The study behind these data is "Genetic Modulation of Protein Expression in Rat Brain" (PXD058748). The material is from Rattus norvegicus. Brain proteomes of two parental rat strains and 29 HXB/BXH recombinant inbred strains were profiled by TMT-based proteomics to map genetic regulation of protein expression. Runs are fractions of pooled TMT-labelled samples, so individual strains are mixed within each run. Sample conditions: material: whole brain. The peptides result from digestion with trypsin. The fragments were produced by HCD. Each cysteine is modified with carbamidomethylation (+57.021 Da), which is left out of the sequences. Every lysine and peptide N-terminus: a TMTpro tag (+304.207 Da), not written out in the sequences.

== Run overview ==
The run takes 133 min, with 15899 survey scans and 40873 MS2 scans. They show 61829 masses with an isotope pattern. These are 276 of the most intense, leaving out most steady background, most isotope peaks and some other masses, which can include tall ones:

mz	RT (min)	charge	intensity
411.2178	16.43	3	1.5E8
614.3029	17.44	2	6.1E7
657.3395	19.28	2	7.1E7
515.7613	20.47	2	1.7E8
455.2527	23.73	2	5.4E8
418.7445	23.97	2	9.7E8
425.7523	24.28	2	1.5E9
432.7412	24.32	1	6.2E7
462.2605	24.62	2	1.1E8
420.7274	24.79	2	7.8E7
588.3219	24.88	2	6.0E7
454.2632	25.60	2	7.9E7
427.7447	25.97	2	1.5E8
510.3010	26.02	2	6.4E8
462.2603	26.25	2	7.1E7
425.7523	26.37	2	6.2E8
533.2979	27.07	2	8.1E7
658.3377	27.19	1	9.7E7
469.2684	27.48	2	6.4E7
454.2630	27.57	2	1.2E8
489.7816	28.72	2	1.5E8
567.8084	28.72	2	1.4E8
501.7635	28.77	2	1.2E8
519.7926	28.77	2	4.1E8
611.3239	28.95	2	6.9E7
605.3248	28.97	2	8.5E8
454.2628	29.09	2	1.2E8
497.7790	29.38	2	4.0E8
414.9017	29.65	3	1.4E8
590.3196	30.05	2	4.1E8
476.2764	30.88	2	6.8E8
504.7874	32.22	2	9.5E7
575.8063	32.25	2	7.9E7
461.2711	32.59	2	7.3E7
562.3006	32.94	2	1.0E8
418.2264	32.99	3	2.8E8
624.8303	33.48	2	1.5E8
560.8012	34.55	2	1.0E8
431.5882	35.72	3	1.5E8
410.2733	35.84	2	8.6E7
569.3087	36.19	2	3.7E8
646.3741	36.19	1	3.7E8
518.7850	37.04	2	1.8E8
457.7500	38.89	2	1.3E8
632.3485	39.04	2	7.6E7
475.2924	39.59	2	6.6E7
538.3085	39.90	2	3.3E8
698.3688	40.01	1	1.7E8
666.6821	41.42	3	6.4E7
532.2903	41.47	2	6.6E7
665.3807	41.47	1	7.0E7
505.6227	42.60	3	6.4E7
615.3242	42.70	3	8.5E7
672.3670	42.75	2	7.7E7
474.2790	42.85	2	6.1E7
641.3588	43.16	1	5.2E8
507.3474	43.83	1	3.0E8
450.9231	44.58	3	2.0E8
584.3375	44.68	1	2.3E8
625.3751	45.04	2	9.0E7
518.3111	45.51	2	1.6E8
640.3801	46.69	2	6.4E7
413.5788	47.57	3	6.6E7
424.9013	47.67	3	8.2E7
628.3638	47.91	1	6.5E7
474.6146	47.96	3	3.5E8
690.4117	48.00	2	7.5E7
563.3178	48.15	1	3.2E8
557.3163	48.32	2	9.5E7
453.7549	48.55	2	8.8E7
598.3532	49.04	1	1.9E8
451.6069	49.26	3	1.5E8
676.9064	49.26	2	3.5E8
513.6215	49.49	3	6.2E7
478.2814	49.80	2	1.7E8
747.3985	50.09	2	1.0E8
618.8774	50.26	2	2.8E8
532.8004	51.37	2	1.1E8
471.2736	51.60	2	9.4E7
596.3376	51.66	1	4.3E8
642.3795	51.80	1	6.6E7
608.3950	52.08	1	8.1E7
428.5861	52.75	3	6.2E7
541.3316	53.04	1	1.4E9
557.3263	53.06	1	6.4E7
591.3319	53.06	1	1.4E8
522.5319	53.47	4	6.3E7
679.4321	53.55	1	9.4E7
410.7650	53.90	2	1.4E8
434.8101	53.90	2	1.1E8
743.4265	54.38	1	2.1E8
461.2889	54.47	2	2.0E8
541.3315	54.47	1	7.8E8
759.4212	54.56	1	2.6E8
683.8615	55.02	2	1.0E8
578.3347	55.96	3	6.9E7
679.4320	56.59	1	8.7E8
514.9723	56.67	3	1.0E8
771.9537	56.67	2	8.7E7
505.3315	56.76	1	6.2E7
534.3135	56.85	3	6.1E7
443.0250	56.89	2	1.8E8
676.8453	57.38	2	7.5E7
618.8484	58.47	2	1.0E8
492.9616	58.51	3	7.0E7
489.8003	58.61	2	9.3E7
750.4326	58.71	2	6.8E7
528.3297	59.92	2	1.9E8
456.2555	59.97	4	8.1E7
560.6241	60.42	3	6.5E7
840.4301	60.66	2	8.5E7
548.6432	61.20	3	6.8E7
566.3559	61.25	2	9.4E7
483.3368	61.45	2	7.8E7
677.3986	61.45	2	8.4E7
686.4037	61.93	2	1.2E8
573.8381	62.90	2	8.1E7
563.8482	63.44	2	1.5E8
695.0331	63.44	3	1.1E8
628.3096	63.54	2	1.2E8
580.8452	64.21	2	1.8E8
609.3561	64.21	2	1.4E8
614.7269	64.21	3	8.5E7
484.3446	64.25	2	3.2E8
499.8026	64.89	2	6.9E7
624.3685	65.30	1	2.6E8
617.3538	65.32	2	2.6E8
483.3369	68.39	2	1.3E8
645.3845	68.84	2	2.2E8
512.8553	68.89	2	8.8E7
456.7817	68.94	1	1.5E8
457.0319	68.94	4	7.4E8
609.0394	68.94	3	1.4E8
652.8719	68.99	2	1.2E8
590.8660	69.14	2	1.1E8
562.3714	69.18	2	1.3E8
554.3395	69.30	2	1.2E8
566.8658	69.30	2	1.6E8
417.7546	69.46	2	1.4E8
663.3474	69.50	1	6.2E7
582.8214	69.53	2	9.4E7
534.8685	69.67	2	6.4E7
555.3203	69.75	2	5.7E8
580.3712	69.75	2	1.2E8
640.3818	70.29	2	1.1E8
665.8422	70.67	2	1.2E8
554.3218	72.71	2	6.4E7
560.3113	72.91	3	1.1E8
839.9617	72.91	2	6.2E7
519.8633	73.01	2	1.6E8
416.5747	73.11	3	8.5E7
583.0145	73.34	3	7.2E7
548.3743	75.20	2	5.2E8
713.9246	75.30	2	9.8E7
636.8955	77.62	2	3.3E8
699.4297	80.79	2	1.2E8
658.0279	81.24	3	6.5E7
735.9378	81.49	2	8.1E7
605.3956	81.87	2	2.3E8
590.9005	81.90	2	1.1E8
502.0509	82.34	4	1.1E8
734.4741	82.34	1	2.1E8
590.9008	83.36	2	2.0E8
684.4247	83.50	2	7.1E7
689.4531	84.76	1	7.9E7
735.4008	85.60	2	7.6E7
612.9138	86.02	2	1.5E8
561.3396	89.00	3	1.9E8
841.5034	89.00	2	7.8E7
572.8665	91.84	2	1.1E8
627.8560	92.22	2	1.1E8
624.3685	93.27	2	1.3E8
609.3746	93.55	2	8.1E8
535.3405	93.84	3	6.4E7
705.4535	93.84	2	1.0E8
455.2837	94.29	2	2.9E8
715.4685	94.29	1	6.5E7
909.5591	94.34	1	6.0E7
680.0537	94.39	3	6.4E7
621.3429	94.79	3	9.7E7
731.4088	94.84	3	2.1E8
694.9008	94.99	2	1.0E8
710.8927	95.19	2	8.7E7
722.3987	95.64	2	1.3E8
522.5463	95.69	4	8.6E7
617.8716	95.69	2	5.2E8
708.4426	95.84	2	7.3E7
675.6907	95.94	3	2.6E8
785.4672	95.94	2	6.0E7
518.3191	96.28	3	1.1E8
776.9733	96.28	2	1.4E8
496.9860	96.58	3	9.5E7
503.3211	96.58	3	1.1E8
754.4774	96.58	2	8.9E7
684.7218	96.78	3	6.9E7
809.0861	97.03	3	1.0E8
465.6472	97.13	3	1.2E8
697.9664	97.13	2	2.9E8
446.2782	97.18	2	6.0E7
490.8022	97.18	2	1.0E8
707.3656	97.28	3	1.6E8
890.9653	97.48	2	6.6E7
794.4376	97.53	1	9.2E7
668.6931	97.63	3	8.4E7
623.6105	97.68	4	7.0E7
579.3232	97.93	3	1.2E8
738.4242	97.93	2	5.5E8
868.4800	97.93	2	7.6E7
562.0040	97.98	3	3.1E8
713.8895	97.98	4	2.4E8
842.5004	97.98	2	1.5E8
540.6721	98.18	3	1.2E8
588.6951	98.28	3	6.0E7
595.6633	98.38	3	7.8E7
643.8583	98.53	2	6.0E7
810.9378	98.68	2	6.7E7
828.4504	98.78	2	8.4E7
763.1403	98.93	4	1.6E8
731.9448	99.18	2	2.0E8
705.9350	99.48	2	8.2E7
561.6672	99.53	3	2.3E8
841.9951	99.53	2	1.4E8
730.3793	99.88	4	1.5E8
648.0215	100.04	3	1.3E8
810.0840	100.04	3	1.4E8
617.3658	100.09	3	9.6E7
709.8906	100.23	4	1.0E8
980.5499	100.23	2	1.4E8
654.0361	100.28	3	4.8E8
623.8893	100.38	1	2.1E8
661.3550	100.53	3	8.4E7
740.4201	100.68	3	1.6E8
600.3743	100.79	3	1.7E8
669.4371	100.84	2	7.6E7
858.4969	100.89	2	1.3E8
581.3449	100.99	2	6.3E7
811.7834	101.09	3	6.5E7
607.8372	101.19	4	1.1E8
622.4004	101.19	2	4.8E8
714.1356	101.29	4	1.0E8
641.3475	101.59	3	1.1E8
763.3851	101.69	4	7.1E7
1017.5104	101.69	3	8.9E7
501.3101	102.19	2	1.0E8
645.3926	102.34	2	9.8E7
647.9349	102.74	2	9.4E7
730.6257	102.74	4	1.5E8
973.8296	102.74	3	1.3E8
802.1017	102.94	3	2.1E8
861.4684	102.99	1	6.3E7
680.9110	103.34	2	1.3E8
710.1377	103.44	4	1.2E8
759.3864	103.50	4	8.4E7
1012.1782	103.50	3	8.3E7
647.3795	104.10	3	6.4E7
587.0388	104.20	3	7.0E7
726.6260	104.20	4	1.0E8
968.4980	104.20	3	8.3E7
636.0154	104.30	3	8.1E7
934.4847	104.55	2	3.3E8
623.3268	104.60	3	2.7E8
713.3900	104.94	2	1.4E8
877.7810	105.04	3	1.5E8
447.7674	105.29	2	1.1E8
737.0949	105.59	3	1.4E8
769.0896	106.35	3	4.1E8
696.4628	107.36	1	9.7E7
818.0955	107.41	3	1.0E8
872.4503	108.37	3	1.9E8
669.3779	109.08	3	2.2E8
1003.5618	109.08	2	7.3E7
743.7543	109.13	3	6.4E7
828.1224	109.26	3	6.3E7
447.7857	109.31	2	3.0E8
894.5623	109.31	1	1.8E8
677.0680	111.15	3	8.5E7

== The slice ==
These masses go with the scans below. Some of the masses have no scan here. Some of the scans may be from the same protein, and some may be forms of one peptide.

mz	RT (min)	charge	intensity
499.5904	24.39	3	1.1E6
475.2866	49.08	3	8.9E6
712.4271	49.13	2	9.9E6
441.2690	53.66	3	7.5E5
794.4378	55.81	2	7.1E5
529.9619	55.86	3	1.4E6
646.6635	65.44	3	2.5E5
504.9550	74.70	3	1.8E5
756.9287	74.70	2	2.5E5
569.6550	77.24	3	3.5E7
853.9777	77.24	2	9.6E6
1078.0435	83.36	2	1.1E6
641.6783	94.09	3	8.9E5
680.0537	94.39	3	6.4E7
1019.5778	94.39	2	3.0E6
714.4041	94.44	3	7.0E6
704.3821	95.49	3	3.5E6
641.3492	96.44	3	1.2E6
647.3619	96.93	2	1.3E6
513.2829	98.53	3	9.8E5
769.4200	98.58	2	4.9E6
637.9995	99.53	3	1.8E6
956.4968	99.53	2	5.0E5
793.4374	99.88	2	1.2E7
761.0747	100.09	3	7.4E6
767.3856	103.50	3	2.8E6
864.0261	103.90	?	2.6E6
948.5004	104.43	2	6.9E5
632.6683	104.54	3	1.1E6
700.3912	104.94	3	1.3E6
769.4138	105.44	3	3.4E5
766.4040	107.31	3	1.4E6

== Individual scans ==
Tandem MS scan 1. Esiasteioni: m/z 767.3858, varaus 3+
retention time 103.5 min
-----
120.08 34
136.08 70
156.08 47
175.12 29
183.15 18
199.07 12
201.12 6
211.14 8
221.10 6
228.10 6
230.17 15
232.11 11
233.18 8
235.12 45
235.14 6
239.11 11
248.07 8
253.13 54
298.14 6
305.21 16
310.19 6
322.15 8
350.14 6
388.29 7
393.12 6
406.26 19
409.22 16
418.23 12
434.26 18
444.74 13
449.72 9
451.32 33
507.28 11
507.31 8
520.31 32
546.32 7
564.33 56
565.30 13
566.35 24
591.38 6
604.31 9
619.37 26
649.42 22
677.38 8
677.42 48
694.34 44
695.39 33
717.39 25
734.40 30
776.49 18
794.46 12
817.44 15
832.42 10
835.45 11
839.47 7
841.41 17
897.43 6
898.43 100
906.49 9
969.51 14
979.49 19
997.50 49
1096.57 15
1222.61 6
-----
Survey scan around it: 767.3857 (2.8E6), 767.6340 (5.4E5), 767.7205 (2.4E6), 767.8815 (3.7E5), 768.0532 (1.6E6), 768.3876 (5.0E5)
First choice: EMEFGVVYSCVEDK
Match probability: 0.99
Protein: Inositol monophosphatase 1 (Impa1, P97697)
Peak annotations: y1 (451.32); y2 (566.35); y3 (695.39); y4 (794.46); b1 (434.26); b2 (565.30); b3 (694.34); b4 (841.41); b5 (898.43); b6 (997.50); b7 (1096.57); y3-H2O (677.38); b6-H2O (979.49); a1 (406.26); a6 (969.51); imm. F (120.08); imm. Y (136.08); tag ion (305.21)

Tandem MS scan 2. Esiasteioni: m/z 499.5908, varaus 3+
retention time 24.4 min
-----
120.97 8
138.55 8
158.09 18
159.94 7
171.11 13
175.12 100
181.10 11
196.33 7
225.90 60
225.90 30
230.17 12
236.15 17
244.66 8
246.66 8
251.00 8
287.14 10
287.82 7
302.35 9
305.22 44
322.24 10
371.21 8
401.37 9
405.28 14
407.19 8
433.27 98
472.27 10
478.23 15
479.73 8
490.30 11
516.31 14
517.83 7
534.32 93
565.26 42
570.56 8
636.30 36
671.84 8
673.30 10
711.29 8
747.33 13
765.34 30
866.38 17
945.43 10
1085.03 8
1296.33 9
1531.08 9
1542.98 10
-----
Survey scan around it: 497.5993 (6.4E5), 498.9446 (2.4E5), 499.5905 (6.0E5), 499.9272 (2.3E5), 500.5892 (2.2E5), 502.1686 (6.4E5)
First choice: QTPTEASSSER
Match probability: 0.99
Protein: TSC22 domain family protein 1 (Tsc22d1, P62501)
Peak annotations: y1 (175.12); y4 (478.23); y5 (565.26); y6 (636.30); y7 (765.34); y8 (866.38); b1 (433.27); b2 (534.32); y1-NH3 (158.09); y2-NH3 (287.14); y7-H2O (747.33); y9-H2O (945.43); b2-H2O (516.31); a1 (405.28); tag ion (305.22)

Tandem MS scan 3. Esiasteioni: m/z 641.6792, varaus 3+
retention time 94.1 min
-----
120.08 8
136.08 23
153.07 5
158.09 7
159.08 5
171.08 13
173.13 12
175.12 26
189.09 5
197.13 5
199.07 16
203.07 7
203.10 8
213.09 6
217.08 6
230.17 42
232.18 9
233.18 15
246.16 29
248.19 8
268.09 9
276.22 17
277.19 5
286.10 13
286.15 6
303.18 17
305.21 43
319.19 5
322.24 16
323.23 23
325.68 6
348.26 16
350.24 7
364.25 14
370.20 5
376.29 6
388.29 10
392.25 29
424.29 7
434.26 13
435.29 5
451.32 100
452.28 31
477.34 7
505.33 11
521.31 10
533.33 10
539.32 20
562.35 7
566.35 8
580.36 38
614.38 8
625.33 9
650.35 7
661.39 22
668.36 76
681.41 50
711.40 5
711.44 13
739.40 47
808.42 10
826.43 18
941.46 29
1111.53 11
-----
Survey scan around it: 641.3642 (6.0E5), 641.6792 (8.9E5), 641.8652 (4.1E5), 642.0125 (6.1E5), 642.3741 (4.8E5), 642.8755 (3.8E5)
First choice: FSEASDTSLTEK
Match probability: 0.99
Protein: Germinal-center associated nuclear protein (Mcm3ap, A6JKD0)
Peak annotations: y1 (451.32); y2 (580.36); y3 (681.41); b1 (452.28); b2 (539.32); b3 (668.36); b4 (739.40); b5 (826.43); b6 (941.46); y2-H2O (562.35); b2-H2O (521.31); b3-H2O (650.35); b5-H2O (808.42); b8-H2O (1111.53); a1 (424.29); a4 (711.40); internal-AS (159.08); internal-TS-H2O (171.08); internal-TS (189.09); internal-SE-H2O (199.07); internal-SD (203.07); internal-SE (217.08); imm. F (120.08); tag ion (305.21)

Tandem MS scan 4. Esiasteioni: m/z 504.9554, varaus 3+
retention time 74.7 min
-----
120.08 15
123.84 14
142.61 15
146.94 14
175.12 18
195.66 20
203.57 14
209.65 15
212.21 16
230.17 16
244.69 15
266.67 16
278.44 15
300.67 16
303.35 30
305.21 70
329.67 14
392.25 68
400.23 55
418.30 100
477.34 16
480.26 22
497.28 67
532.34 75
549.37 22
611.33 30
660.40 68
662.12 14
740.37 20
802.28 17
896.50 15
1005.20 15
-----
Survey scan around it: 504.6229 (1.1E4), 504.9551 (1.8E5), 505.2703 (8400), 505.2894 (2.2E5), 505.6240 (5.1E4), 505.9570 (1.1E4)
First choice: LNQLENPPQR
Match probability: 0.99
Protein: Actin-associated protein FAM107A (Fam107a, M0R3K6)
Peak annotations: y1 (175.12); y3 (400.23); y4 (497.28); y5 (611.33); y6 (740.37); b1 (418.30); b2 (532.34); b3 (660.40); y4-NH3 (480.26); tag ion (305.21)

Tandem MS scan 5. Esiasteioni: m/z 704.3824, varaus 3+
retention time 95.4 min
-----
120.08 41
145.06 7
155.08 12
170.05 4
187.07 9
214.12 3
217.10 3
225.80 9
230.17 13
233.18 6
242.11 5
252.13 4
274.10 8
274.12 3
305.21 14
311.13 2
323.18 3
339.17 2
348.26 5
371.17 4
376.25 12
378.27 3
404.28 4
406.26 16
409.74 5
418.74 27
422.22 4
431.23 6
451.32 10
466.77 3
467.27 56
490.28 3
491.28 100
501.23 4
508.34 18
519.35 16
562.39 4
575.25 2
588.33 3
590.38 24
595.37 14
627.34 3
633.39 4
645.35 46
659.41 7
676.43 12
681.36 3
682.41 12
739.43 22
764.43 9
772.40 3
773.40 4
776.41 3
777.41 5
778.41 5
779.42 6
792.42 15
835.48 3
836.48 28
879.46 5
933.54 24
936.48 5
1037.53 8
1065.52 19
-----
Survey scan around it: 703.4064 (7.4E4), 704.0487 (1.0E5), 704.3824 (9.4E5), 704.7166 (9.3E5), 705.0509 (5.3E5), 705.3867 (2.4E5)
First choice: ADPGFSGELPPGSSGK
Match probability: 0.99
Protein: G protein-regulated inducer of neurite outgrowth 1 (Gprin1, A0A8I6AJM0)
Peak annotations: y1 (451.32); y2 (508.34); y3 (595.37); y4 (682.41); y5 (739.43); y6 (836.48); y6 2+ (418.74); y7 (933.54); y7 2+ (467.27); b1 (376.25); b2 (491.28); b3 (588.33); b4 (645.35); b5 (792.42); b6 (879.46); b7 (936.48); b8 (1065.52); y6-H2O 2+ (409.74); b4-H2O (627.34); a1 (348.26); a5 (764.43); a8 (1037.53); internal-SG (145.06); internal-PG (155.08); internal-GE (187.07); internal-PGS (242.11); internal-PPG (252.13); internal-SGE (274.10); internal-PPGS (339.17); internal-PGFSGE (575.25); imm. F (120.08); tag ion (305.21)

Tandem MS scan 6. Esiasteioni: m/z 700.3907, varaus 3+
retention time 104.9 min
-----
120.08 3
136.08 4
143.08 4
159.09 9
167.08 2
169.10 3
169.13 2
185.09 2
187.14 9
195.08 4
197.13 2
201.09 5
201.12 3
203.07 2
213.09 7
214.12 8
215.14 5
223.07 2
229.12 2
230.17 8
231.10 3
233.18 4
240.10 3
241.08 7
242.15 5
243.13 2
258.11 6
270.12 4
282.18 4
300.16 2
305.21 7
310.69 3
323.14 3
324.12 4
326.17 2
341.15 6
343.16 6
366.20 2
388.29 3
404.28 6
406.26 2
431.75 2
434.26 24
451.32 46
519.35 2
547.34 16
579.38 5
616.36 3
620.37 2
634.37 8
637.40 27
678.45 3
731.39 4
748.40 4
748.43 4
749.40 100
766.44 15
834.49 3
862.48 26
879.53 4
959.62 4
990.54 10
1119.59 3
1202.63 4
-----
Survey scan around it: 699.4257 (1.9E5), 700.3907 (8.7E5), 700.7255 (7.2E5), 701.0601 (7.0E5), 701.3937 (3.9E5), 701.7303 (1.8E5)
First choice: EISDLQETIEWK
Match probability: 0.99
Protein: LRR binding FLII interacting protein 1 (Lrrfip1, A0ABK0M8G1)
Peak annotations: y1 (451.32); y2 (637.40); y3 (766.44); y4 (879.53); b1 (434.26); b2 (547.34); b3 (634.37); b4 (749.40); b5 (862.48); b6 (990.54); b7 (1119.59); y2-NH3 (620.37); y2-NH3 2+ (310.69); y3-H2O (748.43); b3-H2O (616.36); b4-H2O (731.39); b8-H2O (1202.63); a1 (406.26); a2 (519.35); a5 (834.49); internal-TI-CO (187.14); internal-TI-H2O (197.13); internal-IS (201.12); internal-SD (203.07); internal-ET-H2O (213.09); internal-TI (215.14); internal-DL (229.12); internal-ET (231.10); internal-QE-H2O (240.10); internal-LQ (242.15); internal-IE (243.13); internal-QE (258.11); imm. W (159.09); tag ion (305.21)

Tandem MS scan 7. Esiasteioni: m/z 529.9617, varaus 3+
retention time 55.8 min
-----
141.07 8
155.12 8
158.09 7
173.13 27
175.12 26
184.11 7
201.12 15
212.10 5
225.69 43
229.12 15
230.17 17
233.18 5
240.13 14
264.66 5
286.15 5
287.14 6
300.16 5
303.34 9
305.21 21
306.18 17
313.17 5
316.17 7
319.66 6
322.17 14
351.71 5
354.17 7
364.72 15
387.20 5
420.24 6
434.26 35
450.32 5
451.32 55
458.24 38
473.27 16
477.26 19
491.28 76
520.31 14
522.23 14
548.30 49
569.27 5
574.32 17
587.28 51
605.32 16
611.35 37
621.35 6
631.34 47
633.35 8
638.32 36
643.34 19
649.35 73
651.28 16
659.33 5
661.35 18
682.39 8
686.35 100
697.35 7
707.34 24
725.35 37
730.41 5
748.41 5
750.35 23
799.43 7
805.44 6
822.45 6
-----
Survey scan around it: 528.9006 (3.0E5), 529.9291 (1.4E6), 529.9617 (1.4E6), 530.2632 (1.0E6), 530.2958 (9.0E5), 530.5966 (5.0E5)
First choice: DGATVGTACK
Match probability: 0.99
Protein: Coronin-7 (Coro7, O35828)
Peak annotations: y1 (451.32); y2 (611.35); y2 2+ (306.18); y3 (682.39); b1 (420.24); b2 (477.26); b3 (548.30); b4 (649.35); b5 (748.41); b6 (805.44); y5-H2O (822.45); b4-H2O (631.34); b5-H2O (730.41); a3 (520.31); a4 (621.35); tag ion (305.21)
Another precursor seems to contribute: EGM[Oxidation]SIVEAM[Oxidation]ER (3+), giving y1 (175.12); b2 (491.28); y4 (522.23); b3 (638.32); y5 (651.28); b4 (725.35); y6 (750.35)

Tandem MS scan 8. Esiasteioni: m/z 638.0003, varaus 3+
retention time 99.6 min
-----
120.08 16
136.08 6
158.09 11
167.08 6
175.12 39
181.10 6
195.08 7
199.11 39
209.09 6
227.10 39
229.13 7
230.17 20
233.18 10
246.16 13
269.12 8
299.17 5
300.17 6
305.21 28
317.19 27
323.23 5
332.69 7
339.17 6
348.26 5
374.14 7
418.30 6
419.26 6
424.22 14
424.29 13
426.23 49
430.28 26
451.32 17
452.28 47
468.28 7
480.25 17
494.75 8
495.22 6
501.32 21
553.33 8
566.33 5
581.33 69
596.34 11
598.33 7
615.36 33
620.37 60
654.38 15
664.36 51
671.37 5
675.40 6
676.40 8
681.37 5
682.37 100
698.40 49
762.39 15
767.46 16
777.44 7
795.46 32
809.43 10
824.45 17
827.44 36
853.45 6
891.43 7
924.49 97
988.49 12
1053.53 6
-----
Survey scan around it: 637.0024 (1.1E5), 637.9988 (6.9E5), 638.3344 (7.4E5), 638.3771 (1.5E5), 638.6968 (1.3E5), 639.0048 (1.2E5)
First choice: FETLEPEM[Oxidation]NALAAR
Match probability: 0.99
Protein: Spectrin beta chain, non-erythrocytic 2 (Sptbn2, Q9QWN8)
Peak annotations: y1 (175.12); y2 (246.16); y3 (317.19); y4 (430.28); y5 (501.32); y6 (615.36); y7 (762.39); y8 (891.43); y9 (988.49); y9 2+ (494.75); b1 (452.28); b2 (581.33); b3 (682.37); b4 (795.46); b5 (924.49); y1-NH3 (158.09); y2-NH3 (229.13); y3-NH3 (300.17); y6-NH3 (598.33); y7-CH4SO (698.40); y8-CH4SO (827.44); y10-CH4SO (1053.53); b3-H2O (664.36); b4-H2O (777.44); a1 (424.29); a2 (553.33); a3 (654.38); a4 (767.46); internal-EP-CO (199.11); internal-EP-H2O (209.09); internal-EP (227.10); internal-NAL (299.17); internal-PEM[Oxidation] (374.14); imm. F (120.08); tag ion (305.21)

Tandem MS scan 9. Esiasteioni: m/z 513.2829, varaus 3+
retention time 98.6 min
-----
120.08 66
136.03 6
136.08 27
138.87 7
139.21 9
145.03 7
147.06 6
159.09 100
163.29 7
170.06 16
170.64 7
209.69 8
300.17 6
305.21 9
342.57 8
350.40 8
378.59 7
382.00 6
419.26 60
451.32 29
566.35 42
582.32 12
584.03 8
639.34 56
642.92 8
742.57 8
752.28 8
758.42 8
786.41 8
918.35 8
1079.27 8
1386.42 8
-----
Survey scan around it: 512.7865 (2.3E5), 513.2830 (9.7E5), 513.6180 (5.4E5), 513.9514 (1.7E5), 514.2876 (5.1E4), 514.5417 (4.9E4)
First choice: NYGFWDK
Match probability: 0.99
Protein: Hyaluronan and proteoglycan link protein 1 (Hapln1, P03994)
Peak annotations: y1 (451.32); y2 (566.35); b1 (419.26); b2 (582.32); b3 (639.34); b4 (786.41); a4 (758.42); imm. F (120.08); imm. Y (136.08); imm. W (159.09); tag ion (305.21)

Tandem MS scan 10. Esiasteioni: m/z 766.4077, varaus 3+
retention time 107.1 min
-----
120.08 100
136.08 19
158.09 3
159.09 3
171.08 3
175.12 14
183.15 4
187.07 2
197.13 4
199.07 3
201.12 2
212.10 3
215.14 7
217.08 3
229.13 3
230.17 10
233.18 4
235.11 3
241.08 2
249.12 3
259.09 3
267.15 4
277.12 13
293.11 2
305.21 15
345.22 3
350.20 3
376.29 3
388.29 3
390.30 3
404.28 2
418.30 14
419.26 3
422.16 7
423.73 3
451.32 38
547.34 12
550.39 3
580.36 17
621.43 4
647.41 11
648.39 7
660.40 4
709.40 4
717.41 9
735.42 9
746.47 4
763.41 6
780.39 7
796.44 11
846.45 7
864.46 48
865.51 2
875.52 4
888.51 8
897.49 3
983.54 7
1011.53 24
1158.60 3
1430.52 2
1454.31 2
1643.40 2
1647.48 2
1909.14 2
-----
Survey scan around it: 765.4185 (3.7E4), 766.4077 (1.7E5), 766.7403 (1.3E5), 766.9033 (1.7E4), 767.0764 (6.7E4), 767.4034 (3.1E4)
First choice: LETSEFFELTSEEK
Match probability: 0.99
Protein: Tyrosine-protein kinase BAZ1B (Baz1b, A6J0E2)
Peak annotations: y1 (451.32); y2 (580.36); y3 (709.40); y4 (796.44); y5 (897.49); b1 (418.30); b2 (547.34); b3 (648.39); b4 (735.42); b5 (864.46); b6 (1011.53); b7 (1158.60); b4-H2O (717.41); b5-H2O (846.45); a1 (390.30); a6 (983.54); internal-LT-H2O (197.13); internal-SE-H2O (199.07); internal-LT (215.14); internal-SE (217.08); internal-EE-H2O (241.08); internal-EF-CO (249.12); internal-EE (259.09); internal-EF (277.12); imm. F (120.08); tag ion (305.21)

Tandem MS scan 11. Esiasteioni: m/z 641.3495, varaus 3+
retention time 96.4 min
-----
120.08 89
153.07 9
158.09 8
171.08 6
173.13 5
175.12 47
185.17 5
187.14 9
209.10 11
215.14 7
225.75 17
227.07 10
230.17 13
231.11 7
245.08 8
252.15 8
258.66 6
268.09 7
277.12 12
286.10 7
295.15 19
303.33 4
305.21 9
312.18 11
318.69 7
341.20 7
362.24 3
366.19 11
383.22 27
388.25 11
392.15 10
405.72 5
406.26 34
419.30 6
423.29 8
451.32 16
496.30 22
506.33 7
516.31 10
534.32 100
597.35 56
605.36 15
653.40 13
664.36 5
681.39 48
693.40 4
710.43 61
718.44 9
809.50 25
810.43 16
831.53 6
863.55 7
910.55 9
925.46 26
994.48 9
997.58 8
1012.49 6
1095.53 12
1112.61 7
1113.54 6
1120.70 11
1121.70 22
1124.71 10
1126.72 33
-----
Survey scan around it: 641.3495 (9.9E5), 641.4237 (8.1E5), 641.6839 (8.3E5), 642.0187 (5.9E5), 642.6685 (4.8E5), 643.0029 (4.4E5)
First choice: TQFEDSTVLTIAHR
Match probability: 0.99
Protein: Multidrug resistance-associated protein 1 (Abcc1, Q8CG09)
Peak annotations: y1 (175.12); y2 (312.18); y3 (383.22); y4 (496.30); y5 (597.35); y6 (710.43); y7 (809.50); y8 (910.55); y9 (997.58); y10 (1112.61); b1 (406.26); b2 (534.32); b3 (681.39); b4 (810.43); b5 (925.46); b6 (1012.49); b7 (1113.54); y1-NH3 (158.09); y2-NH3 (295.15); y3-NH3 (366.19); y6-NH3 (693.40); b2-H2O (516.31); b3-NH3 (664.36); b6-H2O (994.48); b7-H2O (1095.53); a2 (506.33); a3 (653.40); internal-LT-CO (187.14); internal-AH (209.10); internal-LT (215.14); internal-ED-H2O (227.07); internal-ED (245.08); internal-FE (277.12); internal-FED (392.15); imm. F (120.08); tag ion (305.21)

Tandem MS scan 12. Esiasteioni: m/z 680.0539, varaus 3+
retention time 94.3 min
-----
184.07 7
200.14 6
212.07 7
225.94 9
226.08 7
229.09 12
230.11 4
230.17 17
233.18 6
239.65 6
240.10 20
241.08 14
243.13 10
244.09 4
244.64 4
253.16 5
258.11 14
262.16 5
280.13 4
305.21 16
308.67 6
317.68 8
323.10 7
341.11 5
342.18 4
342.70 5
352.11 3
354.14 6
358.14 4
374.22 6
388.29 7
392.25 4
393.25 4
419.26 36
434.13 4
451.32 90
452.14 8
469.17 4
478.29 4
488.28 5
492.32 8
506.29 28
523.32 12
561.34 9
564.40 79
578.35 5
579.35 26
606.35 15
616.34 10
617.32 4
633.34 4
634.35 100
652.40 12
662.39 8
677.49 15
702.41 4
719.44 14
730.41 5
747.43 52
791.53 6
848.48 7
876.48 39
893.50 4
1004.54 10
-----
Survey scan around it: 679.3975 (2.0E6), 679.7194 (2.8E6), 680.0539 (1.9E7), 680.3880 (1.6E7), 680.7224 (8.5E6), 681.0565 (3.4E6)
First choice: NSQLEQENNLLK
Match probability: 0.99
Protein: TSC22 domain family protein 1 (Tsc22d1, P62501)
Peak annotations: y1 (451.32); y2 (564.40); y3 (677.49); y4 (791.53); b1 (419.26); b2 (506.29); b3 (634.35); b4 (747.43); b5 (876.48); b6 (1004.54); b2-H2O (488.28); b3-H2O (616.34); b3-NH3 (617.32); b4-NH3 (730.41); a2 (478.29); a3 (606.35); a4 (719.44); a5 (848.48); internal-EN-H2O (226.08); internal-NN (229.09); internal-EQ-CO (230.11); internal-EQ-H2O (240.10); internal-LE (243.13); internal-EN (244.09); internal-EQ (258.11); internal-NNL (342.18); internal-ENN (358.14); tag ion (305.21)

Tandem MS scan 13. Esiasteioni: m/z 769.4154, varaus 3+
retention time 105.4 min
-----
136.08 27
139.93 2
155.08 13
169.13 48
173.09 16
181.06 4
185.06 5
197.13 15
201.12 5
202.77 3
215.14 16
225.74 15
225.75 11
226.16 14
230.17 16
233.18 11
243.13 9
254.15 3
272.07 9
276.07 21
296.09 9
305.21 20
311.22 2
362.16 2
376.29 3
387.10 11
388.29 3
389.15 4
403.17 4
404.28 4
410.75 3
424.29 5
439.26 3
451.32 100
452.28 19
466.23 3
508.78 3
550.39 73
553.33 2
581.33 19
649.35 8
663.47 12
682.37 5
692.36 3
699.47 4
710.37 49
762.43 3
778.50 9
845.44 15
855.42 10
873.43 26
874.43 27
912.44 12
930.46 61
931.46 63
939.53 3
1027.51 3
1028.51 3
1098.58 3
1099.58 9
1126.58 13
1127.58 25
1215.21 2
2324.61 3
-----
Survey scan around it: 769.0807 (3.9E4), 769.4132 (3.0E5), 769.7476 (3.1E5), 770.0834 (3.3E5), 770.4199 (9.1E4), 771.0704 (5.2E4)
First choice: FEEYGPVIECDIVK
Match probability: 0.99
Protein: RNA-binding protein 4B (Rbm4b, Q64LC9)
Peak annotations: y1 (451.32); y2 (550.39); y3 (663.47); y4 (778.50); b1 (452.28); b2 (581.33); b3 (710.37); b4 (873.43); b5 (930.46); b6 (1027.51); b7 (1126.58); b3-H2O (692.36); b4-H2O (855.42); b5-H2O (912.44); a1 (424.29); a2 (553.33); a3 (682.37); a4 (845.44); a7 (1098.58); internal-GP (155.08); internal-PV-CO (169.13); internal-PV (197.13); internal-IE-CO (215.14); internal-IE (243.13); internal-GPV (254.15); internal-CD (276.07); internal-CDI (389.15); internal-IEC (403.17); internal-PVIE (439.26); imm. Y (136.08); tag ion (305.21); b4 M+1 (874.43); b5 M+1 (931.46); b6 M+1 (1028.51)

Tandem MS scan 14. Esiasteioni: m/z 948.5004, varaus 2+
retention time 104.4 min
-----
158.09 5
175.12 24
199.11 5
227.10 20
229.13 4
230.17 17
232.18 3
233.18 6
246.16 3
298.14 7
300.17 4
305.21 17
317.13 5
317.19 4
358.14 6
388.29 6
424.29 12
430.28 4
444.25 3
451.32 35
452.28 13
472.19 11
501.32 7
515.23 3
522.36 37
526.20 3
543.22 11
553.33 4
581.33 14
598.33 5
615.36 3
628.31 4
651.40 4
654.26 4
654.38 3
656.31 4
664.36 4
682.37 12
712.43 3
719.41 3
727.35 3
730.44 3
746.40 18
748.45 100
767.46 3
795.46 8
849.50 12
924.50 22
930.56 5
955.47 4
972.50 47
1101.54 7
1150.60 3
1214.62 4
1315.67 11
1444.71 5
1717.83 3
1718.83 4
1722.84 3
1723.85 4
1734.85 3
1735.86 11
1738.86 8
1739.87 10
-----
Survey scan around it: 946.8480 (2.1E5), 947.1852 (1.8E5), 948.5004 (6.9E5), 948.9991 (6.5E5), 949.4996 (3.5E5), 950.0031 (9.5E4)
Relative to scan 8, the neutral mass is about 15.99 Da lighter. The peaks in common include that scan's b4, b5, y1, y2, y3, y4, y5 and y6. Moved by the same mass: that scan's y7 to 746.40, y9 to 972.50.
First choice: FETLEPEMNALAAR
Match probability: 0.99
Protein: Spectrin beta chain, non-erythrocytic 2 (Sptbn2, Q9QWN8)
Peak annotations: y1 (175.12); y2 (246.16); y3 (317.19); y4 (430.28); y5 (501.32); y6 (615.36); y7 (746.40); y9 (972.50); y10 (1101.54); y11 (1214.62); y12 (1315.67); y13 (1444.71); b1 (452.28); b2 (581.33); b3 (682.37); b4 (795.46); b5 (924.50); b7 (1150.60); y1-NH3 (158.09); y2-NH3 (229.13); y3-NH3 (300.17); y6-NH3 (598.33); y9-NH3 (955.47); b3-H2O (664.36); a1 (424.29); a2 (553.33); a3 (654.38); a4 (767.46); internal-MNA (317.13); internal-PEM (358.14); internal-PEMN (472.19); internal-PEMNA (543.22); internal-PEMNAL (656.31); tag ion (305.21)

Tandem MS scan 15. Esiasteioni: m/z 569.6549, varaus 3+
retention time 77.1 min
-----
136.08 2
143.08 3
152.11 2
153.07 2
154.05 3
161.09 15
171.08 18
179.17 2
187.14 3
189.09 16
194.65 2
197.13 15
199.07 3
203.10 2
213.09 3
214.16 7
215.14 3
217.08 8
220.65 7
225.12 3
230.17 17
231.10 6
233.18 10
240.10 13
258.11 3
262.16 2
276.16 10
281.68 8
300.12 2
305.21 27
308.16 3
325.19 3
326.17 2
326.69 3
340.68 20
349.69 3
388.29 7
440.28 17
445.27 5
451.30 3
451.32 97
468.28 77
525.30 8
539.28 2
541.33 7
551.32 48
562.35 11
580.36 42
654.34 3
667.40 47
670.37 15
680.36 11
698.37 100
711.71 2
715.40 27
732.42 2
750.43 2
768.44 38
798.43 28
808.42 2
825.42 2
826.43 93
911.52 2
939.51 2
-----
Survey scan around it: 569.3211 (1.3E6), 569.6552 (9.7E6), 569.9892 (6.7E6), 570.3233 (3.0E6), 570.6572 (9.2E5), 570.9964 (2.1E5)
First choice: YTEQITSEK
Match probability: 0.99
Protein: NADH dehydrogenase [ubiquinone] 1 alpha subcomplex subunit 5 (Ndufa5, Q63362)
Peak annotations: y1 (451.32); y2 (580.36); y3 (667.40); y4 (768.44); b1 (468.28); b3 (698.37); b4 (826.43); b5 (939.51); y2-H2O (562.35); y2-H2O 2+ (281.68); y4-H2O (750.43); b2-H2O (551.32); b3-H2O (680.36); b4-H2O (808.42); a1 (440.28); a2 (541.33); a3 (670.37); a4 (798.43); a5 (911.52); internal-TS-CO (161.09); internal-TS-H2O (171.08); internal-IT-CO (187.14); internal-TS (189.09); internal-IT-H2O (197.13); internal-SE-H2O (199.07); internal-TE-CO (203.10); internal-TE-H2O (213.09); internal-IT (215.14); internal-SE (217.08); internal-TE (231.10); internal-EQ-H2O (240.10); internal-EQ (258.11); imm. Y (136.08); tag ion (305.21)

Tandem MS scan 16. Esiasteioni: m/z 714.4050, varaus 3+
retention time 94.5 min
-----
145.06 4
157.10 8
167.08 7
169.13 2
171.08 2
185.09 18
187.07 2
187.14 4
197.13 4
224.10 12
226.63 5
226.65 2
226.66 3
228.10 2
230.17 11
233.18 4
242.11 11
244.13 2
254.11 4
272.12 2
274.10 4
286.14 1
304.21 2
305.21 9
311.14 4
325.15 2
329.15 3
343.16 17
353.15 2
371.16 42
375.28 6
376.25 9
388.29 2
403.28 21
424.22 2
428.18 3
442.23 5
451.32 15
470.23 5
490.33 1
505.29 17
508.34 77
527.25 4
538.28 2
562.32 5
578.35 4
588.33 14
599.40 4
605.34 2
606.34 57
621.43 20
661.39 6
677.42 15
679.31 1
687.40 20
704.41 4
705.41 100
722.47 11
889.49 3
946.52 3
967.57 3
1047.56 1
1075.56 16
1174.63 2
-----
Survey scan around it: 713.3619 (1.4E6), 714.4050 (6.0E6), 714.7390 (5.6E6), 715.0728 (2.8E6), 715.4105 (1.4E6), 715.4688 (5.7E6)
First choice: AETVPSGEVGSTTLGK
Match probability: 0.99
Protein: G protein-regulated inducer of neurite outgrowth 1 (Gprin1, A0A8I6AJM0)
Peak annotations: y1 (451.32); y2 (508.34); y3 (621.43); y4 (722.47); y7 (967.57); b1 (376.25); b2 (505.29); b3 (606.34); b4 (705.41); b6 (889.49); b7 (946.52); b8 (1075.56); b9 (1174.63); y2-H2O (490.33); b3-H2O (588.33); b4-H2O (687.40); a3 (578.35); a4 (677.42); a8 (1047.56); internal-SG (145.06); internal-VG (157.10); internal-PS-H2O (167.08); internal-VP-CO (169.13); internal-PS (185.09); internal-GE (187.07); internal-VP (197.13); internal-PSG-H2O (224.10); internal-PSG (242.11); internal-VGS (244.13); internal-SGE (274.10); internal-GEV (286.14); internal-GEVG (343.16); internal-PSGE (371.16); internal-PSGEV (470.23); internal-PSGEVG (527.25); tag ion (305.21)

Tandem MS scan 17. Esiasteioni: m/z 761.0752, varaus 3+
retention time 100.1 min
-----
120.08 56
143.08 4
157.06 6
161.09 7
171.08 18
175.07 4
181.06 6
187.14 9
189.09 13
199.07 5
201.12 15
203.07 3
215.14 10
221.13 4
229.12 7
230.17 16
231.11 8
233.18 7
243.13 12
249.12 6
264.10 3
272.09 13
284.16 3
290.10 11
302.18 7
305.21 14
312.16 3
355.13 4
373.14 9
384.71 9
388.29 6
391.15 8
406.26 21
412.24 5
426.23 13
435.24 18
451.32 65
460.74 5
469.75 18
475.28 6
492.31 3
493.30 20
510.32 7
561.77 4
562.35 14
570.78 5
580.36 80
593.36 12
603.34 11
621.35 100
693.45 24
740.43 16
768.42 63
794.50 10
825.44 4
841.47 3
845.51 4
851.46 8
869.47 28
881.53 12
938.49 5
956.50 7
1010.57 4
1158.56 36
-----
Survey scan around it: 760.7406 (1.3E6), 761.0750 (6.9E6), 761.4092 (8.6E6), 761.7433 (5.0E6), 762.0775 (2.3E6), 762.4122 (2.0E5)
First choice: TSQFTSSDLESTLEK
Match probability: 0.99
Protein: Leucine-rich PPR motif-containing protein, mitochondrial (Lrpprc, Q5SGE0)
Peak annotations: y1 (451.32); y2 (580.36); y3 (693.45); y4 (794.50); y5 (881.53); y6 (1010.57); b1 (406.26); b2 (493.30); b3 (621.35); b4 (768.42); b5 (869.47); b6 (956.50); b8 (1158.56); y2-H2O (562.35); b2-H2O (475.28); b3-H2O (603.34); b5-H2O (851.46); a3 (593.36); a4 (740.43); a5 (841.47); internal-SS-H2O (157.06); internal-TS-CO (161.09); internal-TS-H2O (171.08); internal-SS (175.07); internal-TL-CO (187.14); internal-TS (189.09); internal-DL-CO (201.12); internal-SD (203.07); internal-TL (215.14); internal-FT-CO (221.13); internal-DL (229.12); internal-FT-H2O (231.11); internal-LE (243.13); internal-FT (249.12); internal-SSD-H2O (272.09); internal-SSD (290.10); internal-TSSD (391.15); imm. F (120.08); tag ion (305.21)

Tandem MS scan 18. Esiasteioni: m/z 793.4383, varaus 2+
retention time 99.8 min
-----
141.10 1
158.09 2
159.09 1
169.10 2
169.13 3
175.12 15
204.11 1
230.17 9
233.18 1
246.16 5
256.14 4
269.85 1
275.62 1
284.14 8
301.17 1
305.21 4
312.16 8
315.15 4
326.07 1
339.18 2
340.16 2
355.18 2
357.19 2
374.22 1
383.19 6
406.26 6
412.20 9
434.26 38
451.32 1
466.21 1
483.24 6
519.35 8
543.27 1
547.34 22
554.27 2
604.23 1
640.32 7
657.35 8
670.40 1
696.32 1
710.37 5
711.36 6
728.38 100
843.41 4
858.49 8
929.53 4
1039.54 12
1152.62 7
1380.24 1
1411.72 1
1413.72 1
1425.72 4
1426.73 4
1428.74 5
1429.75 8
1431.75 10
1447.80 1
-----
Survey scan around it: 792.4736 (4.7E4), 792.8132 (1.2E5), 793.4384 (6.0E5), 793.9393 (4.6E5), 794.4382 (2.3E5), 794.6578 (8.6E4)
First choice: EIPVDAPWQAR
Match probability: 0.99
Protein: Amine oxidase [flavin-containing] A (Maoa, P21396)
Peak annotations: y1 (175.12); y2 (246.16); y3 (374.22); y5 (657.35); y6 (728.38); y7 (843.41); y9 (1039.54); y10 (1152.62); b1 (434.26); b2 (547.34); b5 (858.49); b6 (929.53); y1-NH3 (158.09); y3-NH3 (357.19); y4-NH3 (543.27); y5-NH3 (640.32); y6-NH3 (711.36); a1 (406.26); a2 (519.35); internal-AP-CO (141.10); internal-AP (169.10); internal-PW-CO (256.14); internal-PW (284.14); internal-PVD (312.16); internal-WQ (315.15); internal-APW (355.18); internal-PVDA (383.19); internal-PWQ (412.20); internal-APWQ (483.24); imm. W (159.09); tag ion (305.21)

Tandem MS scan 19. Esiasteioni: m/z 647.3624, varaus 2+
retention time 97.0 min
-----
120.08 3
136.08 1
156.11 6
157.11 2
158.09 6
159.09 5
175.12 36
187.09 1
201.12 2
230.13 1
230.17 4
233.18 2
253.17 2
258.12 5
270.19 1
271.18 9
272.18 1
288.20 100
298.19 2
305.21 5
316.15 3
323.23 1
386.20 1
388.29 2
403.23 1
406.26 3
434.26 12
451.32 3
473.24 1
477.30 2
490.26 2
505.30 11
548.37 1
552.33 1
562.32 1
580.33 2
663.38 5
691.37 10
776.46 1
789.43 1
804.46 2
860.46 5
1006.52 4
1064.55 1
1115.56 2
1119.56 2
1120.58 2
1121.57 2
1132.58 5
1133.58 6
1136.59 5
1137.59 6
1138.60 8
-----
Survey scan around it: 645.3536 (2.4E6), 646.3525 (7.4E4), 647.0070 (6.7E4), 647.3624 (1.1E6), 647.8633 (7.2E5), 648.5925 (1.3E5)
First choice: EAWISDIR
Match probability: 0.99
Protein: Coronin-7 (Coro7, O35828)
Peak annotations: y1 (175.12); y2 (288.20); y3 (403.23); y4 (490.26); y6 (789.43); y7 (860.46); b1 (434.26); b2 (505.30); b3 (691.37); b4 (804.46); b6 (1006.52); y1-H2O (157.11); y1-NH3 (158.09); y2-H2O (270.19); y2-NH3 (271.18); y3-NH3 (386.20); y4-NH3 (473.24); a1 (406.26); a2 (477.30); a3 (663.38); a4 (776.46); internal-IS (201.12); internal-AW-CO (230.13); internal-AW (258.12); internal-ISD (316.15); imm. W (159.09); tag ion (305.21)

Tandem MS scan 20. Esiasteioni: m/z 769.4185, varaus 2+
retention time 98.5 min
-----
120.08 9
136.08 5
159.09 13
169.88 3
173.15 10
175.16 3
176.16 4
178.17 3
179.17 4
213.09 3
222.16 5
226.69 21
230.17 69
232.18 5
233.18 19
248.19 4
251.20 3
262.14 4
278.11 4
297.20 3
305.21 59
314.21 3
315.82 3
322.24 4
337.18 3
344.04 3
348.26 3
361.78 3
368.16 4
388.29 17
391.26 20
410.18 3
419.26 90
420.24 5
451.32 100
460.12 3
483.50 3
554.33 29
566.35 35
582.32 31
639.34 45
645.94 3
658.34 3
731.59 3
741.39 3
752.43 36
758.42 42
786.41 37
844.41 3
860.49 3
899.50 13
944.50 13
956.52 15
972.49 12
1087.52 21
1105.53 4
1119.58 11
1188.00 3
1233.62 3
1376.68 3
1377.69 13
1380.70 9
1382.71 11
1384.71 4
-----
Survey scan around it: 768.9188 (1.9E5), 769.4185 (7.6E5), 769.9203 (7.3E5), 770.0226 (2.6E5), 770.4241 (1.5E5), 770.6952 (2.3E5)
The same neutral mass as scan 9, at another charge and at about the same time. Recurring here: scan 9's b1, b2, b3, b4, y1 and y2.
First choice: NYGFWDK
Match probability: 0.99
Protein: Hyaluronan and proteoglycan link protein 1 (Hapln1, P03994)
Peak annotations: y1 (451.32); y2 (566.35); y3 (752.43); y4 (899.50); y5 (956.52); y6 (1119.58); b1 (419.26); b2 (582.32); b3 (639.34); b4 (786.41); b5 (972.49); b6 (1087.52); a1 (391.26); a2 (554.33); a4 (758.42); a5 (944.50); internal-YGF (368.16); imm. F (120.08); imm. Y (136.08); imm. W (159.09); tag ion (305.21)

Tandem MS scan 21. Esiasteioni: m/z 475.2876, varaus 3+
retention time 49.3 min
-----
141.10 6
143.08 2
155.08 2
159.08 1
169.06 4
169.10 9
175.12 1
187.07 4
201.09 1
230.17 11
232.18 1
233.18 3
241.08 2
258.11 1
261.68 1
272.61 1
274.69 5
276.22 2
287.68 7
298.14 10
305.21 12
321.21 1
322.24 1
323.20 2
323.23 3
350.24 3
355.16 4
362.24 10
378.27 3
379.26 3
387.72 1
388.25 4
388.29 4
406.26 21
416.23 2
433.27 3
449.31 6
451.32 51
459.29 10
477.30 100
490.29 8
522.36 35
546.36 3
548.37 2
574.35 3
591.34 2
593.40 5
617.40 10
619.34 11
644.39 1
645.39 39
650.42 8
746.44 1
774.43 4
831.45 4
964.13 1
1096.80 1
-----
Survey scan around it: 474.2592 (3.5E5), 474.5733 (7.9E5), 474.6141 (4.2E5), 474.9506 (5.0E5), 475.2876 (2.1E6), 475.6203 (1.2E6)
First choice: TAPAEGAAK
Match probability: 0.99
Protein: G protein-regulated inducer of neurite outgrowth 1 (Gprin1, A0A8I6AJM0)
Peak annotations: y1 (451.32); y2 (522.36); y2 2+ (261.68); y3 (593.40); y4 (650.42); b1 (406.26); b2 (477.30); b3 (574.35); b4 (645.39); b5 (774.43); b6 (831.45); b2-H2O (459.29); a1 (378.27); a2 (449.31); a3 (546.36); a4 (617.40); a5 (746.44); internal-AP-CO (141.10); internal-AA (143.08); internal-EG-CO (159.08); internal-EG-H2O (169.06); internal-AP (169.10); internal-EG (187.07); internal-AE (201.09); internal-AEG (258.11); internal-PAE (298.14); internal-PAEG (355.16); tag ion (305.21)

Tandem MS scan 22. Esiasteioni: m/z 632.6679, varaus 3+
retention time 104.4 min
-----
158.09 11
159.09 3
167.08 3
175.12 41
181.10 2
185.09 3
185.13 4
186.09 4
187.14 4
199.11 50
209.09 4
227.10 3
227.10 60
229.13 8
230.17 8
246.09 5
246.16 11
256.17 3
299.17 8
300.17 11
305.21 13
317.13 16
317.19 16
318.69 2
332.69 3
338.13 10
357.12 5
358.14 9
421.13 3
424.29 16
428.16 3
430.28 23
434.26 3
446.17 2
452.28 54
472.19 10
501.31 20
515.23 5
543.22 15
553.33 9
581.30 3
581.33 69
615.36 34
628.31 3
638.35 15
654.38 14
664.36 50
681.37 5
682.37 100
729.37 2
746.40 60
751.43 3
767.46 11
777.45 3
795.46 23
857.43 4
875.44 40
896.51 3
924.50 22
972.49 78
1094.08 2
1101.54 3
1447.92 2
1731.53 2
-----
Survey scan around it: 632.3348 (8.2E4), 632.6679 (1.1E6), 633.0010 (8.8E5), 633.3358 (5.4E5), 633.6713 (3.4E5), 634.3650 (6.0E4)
Same neutral mass as scan 14, at another charge and at about the same time. The peaks in common include scan 14's y2, y3, y4, y5, y6, y7, y9 and y10.
First choice: FETLEPEMNALAAR
Match probability: 0.99
Protein: Spectrin beta chain, non-erythrocytic 2 (Sptbn2, Q9QWN8)
Peak annotations: y1 (175.12); y2 (246.16); y3 (317.19); y4 (430.28); y5 (501.31); y6 (615.36); y7 (746.40); y8 (875.44); y9 (972.49); y10 (1101.54); b1 (452.28); b2 (581.33); b3 (682.37); b4 (795.46); b5 (924.50); y1-NH3 (158.09); y2-NH3 (229.13); y3-NH3 (300.17); y7-NH3 (729.37); y8-H2O (857.43); b3-H2O (664.36); b4-H2O (777.45); a1 (424.29); a2 (553.33); a3 (654.38); a4 (767.46); a5 (896.51); internal-AL (185.13); internal-NA (186.09); internal-EP-CO (199.11); internal-EP-H2O (209.09); internal-EP (227.10); internal-MN (246.09); internal-ALA (256.17); internal-NAL (299.17); internal-MNA (317.13); internal-PEM (358.14); internal-EMNA (446.17); internal-PEMN (472.19); internal-PEMNA (543.22); tag ion (305.21)

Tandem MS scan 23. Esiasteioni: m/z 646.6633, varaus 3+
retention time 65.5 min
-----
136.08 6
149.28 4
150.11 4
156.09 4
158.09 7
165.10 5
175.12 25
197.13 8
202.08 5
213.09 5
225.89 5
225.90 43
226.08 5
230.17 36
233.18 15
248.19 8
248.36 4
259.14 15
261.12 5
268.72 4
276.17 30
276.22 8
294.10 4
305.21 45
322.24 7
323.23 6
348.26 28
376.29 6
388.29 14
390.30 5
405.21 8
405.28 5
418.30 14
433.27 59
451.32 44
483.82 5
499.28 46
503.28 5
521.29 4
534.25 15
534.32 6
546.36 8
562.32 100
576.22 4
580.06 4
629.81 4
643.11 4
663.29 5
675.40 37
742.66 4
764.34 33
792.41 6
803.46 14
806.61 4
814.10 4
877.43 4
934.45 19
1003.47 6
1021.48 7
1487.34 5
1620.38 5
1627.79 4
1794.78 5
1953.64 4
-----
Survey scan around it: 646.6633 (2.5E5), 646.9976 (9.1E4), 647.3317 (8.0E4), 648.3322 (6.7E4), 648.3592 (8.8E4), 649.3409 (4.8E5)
First choice: QELQNSGLTEEETR
Match probability: 0.99
Protein: Complement component C6 (C6, Q811M5)
Peak annotations: y1 (175.12); y2 (276.17); y3 (405.21); y4 (534.25); y5 (663.29); y6 (764.34); y7 (877.43); y8 (934.45); y9 (1021.48); b1 (433.27); b2 (562.32); b3 (675.40); b4 (803.46); y1-NH3 (158.09); y2-NH3 (259.14); y9-H2O (1003.47); a1 (405.28); a2 (534.32); internal-NS (202.08); tag ion (305.21)

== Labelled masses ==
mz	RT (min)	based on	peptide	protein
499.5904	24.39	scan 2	QTPTEASSSER	Tsc22d1
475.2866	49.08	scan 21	TAPAEGAAK	Gprin1
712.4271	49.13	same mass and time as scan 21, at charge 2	TAPAEGAAK	Gprin1
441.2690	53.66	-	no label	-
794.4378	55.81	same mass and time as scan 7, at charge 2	DGATVGTACK	Coro7
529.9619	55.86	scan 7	DGATVGTACK	Coro7
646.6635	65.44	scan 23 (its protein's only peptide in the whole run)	QELQNSGLTEEETR	C6 (rests on one peptide)
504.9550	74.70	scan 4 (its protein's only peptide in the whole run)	LNQLENPPQR	Fam107a (rests on one peptide)
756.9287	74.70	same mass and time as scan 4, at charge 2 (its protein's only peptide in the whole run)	LNQLENPPQR	Fam107a (rests on one peptide)
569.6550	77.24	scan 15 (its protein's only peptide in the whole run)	YTEQITSEK	Ndufa5 (rests on one peptide)
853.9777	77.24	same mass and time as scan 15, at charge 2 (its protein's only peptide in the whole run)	YTEQITSEK	Ndufa5 (rests on one peptide)
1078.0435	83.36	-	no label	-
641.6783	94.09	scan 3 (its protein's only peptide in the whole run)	FSEASDTSLTEK	Mcm3ap (rests on one peptide)
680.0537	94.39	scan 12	NSQLEQENNLLK	Tsc22d1
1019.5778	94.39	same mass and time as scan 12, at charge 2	NSQLEQENNLLK	Tsc22d1
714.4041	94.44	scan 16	AETVPSGEVGSTTLGK	Gprin1
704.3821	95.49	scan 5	ADPGFSGELPPGSSGK	Gprin1
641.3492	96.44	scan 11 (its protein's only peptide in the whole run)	TQFEDSTVLTIAHR	Abcc1 (rests on one peptide)
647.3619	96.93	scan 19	EAWISDIR	Coro7
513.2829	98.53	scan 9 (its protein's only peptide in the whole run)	NYGFWDK	Hapln1 (rests on one peptide)
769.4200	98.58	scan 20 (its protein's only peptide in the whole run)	NYGFWDK	Hapln1 (rests on one peptide)
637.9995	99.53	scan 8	FETLEPEM[Oxidation]NALAAR	Sptbn2
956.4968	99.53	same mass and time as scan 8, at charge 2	FETLEPEM[Oxidation]NALAAR	Sptbn2
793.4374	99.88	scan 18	EIPVDAPWQAR	Maoa
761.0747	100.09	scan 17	TSQFTSSDLESTLEK	Lrpprc
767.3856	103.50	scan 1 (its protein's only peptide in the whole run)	EMEFGVVYSCVEDK	Impa1 (rests on one peptide)
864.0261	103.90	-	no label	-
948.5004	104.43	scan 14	FETLEPEMNALAAR	Sptbn2
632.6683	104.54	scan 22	FETLEPEMNALAAR	Sptbn2
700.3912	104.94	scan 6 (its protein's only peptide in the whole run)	EISDLQETIEWK	Lrrfip1 (rests on one peptide)
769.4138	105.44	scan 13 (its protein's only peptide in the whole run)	FEEYGPVIECDIVK	Rbm4b (rests on one peptide)
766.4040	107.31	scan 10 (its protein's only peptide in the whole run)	LETSEFFELTSEEK	Baz1b (rests on one peptide)

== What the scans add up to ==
- Scans 2 and 12: 2 peptides of TSC22 domain family protein 1 (Tsc22d1, P62501). These scans cover residues 445-455 and 994-1005 of its 1050 residues.
- Scans 5, 16 and 21: 3 peptides of G protein-regulated inducer of neurite outgrowth 1 (Gprin1, A0A8I6AJM0). These scans cover residues 233-248, 478-493 and 879-887 of its 914 residues.
- Scans 7 and 19: 2 peptides of Coronin-7 (Coro7, O35828). These scans cover residues 20-27 and 179-188 of its 922 residues.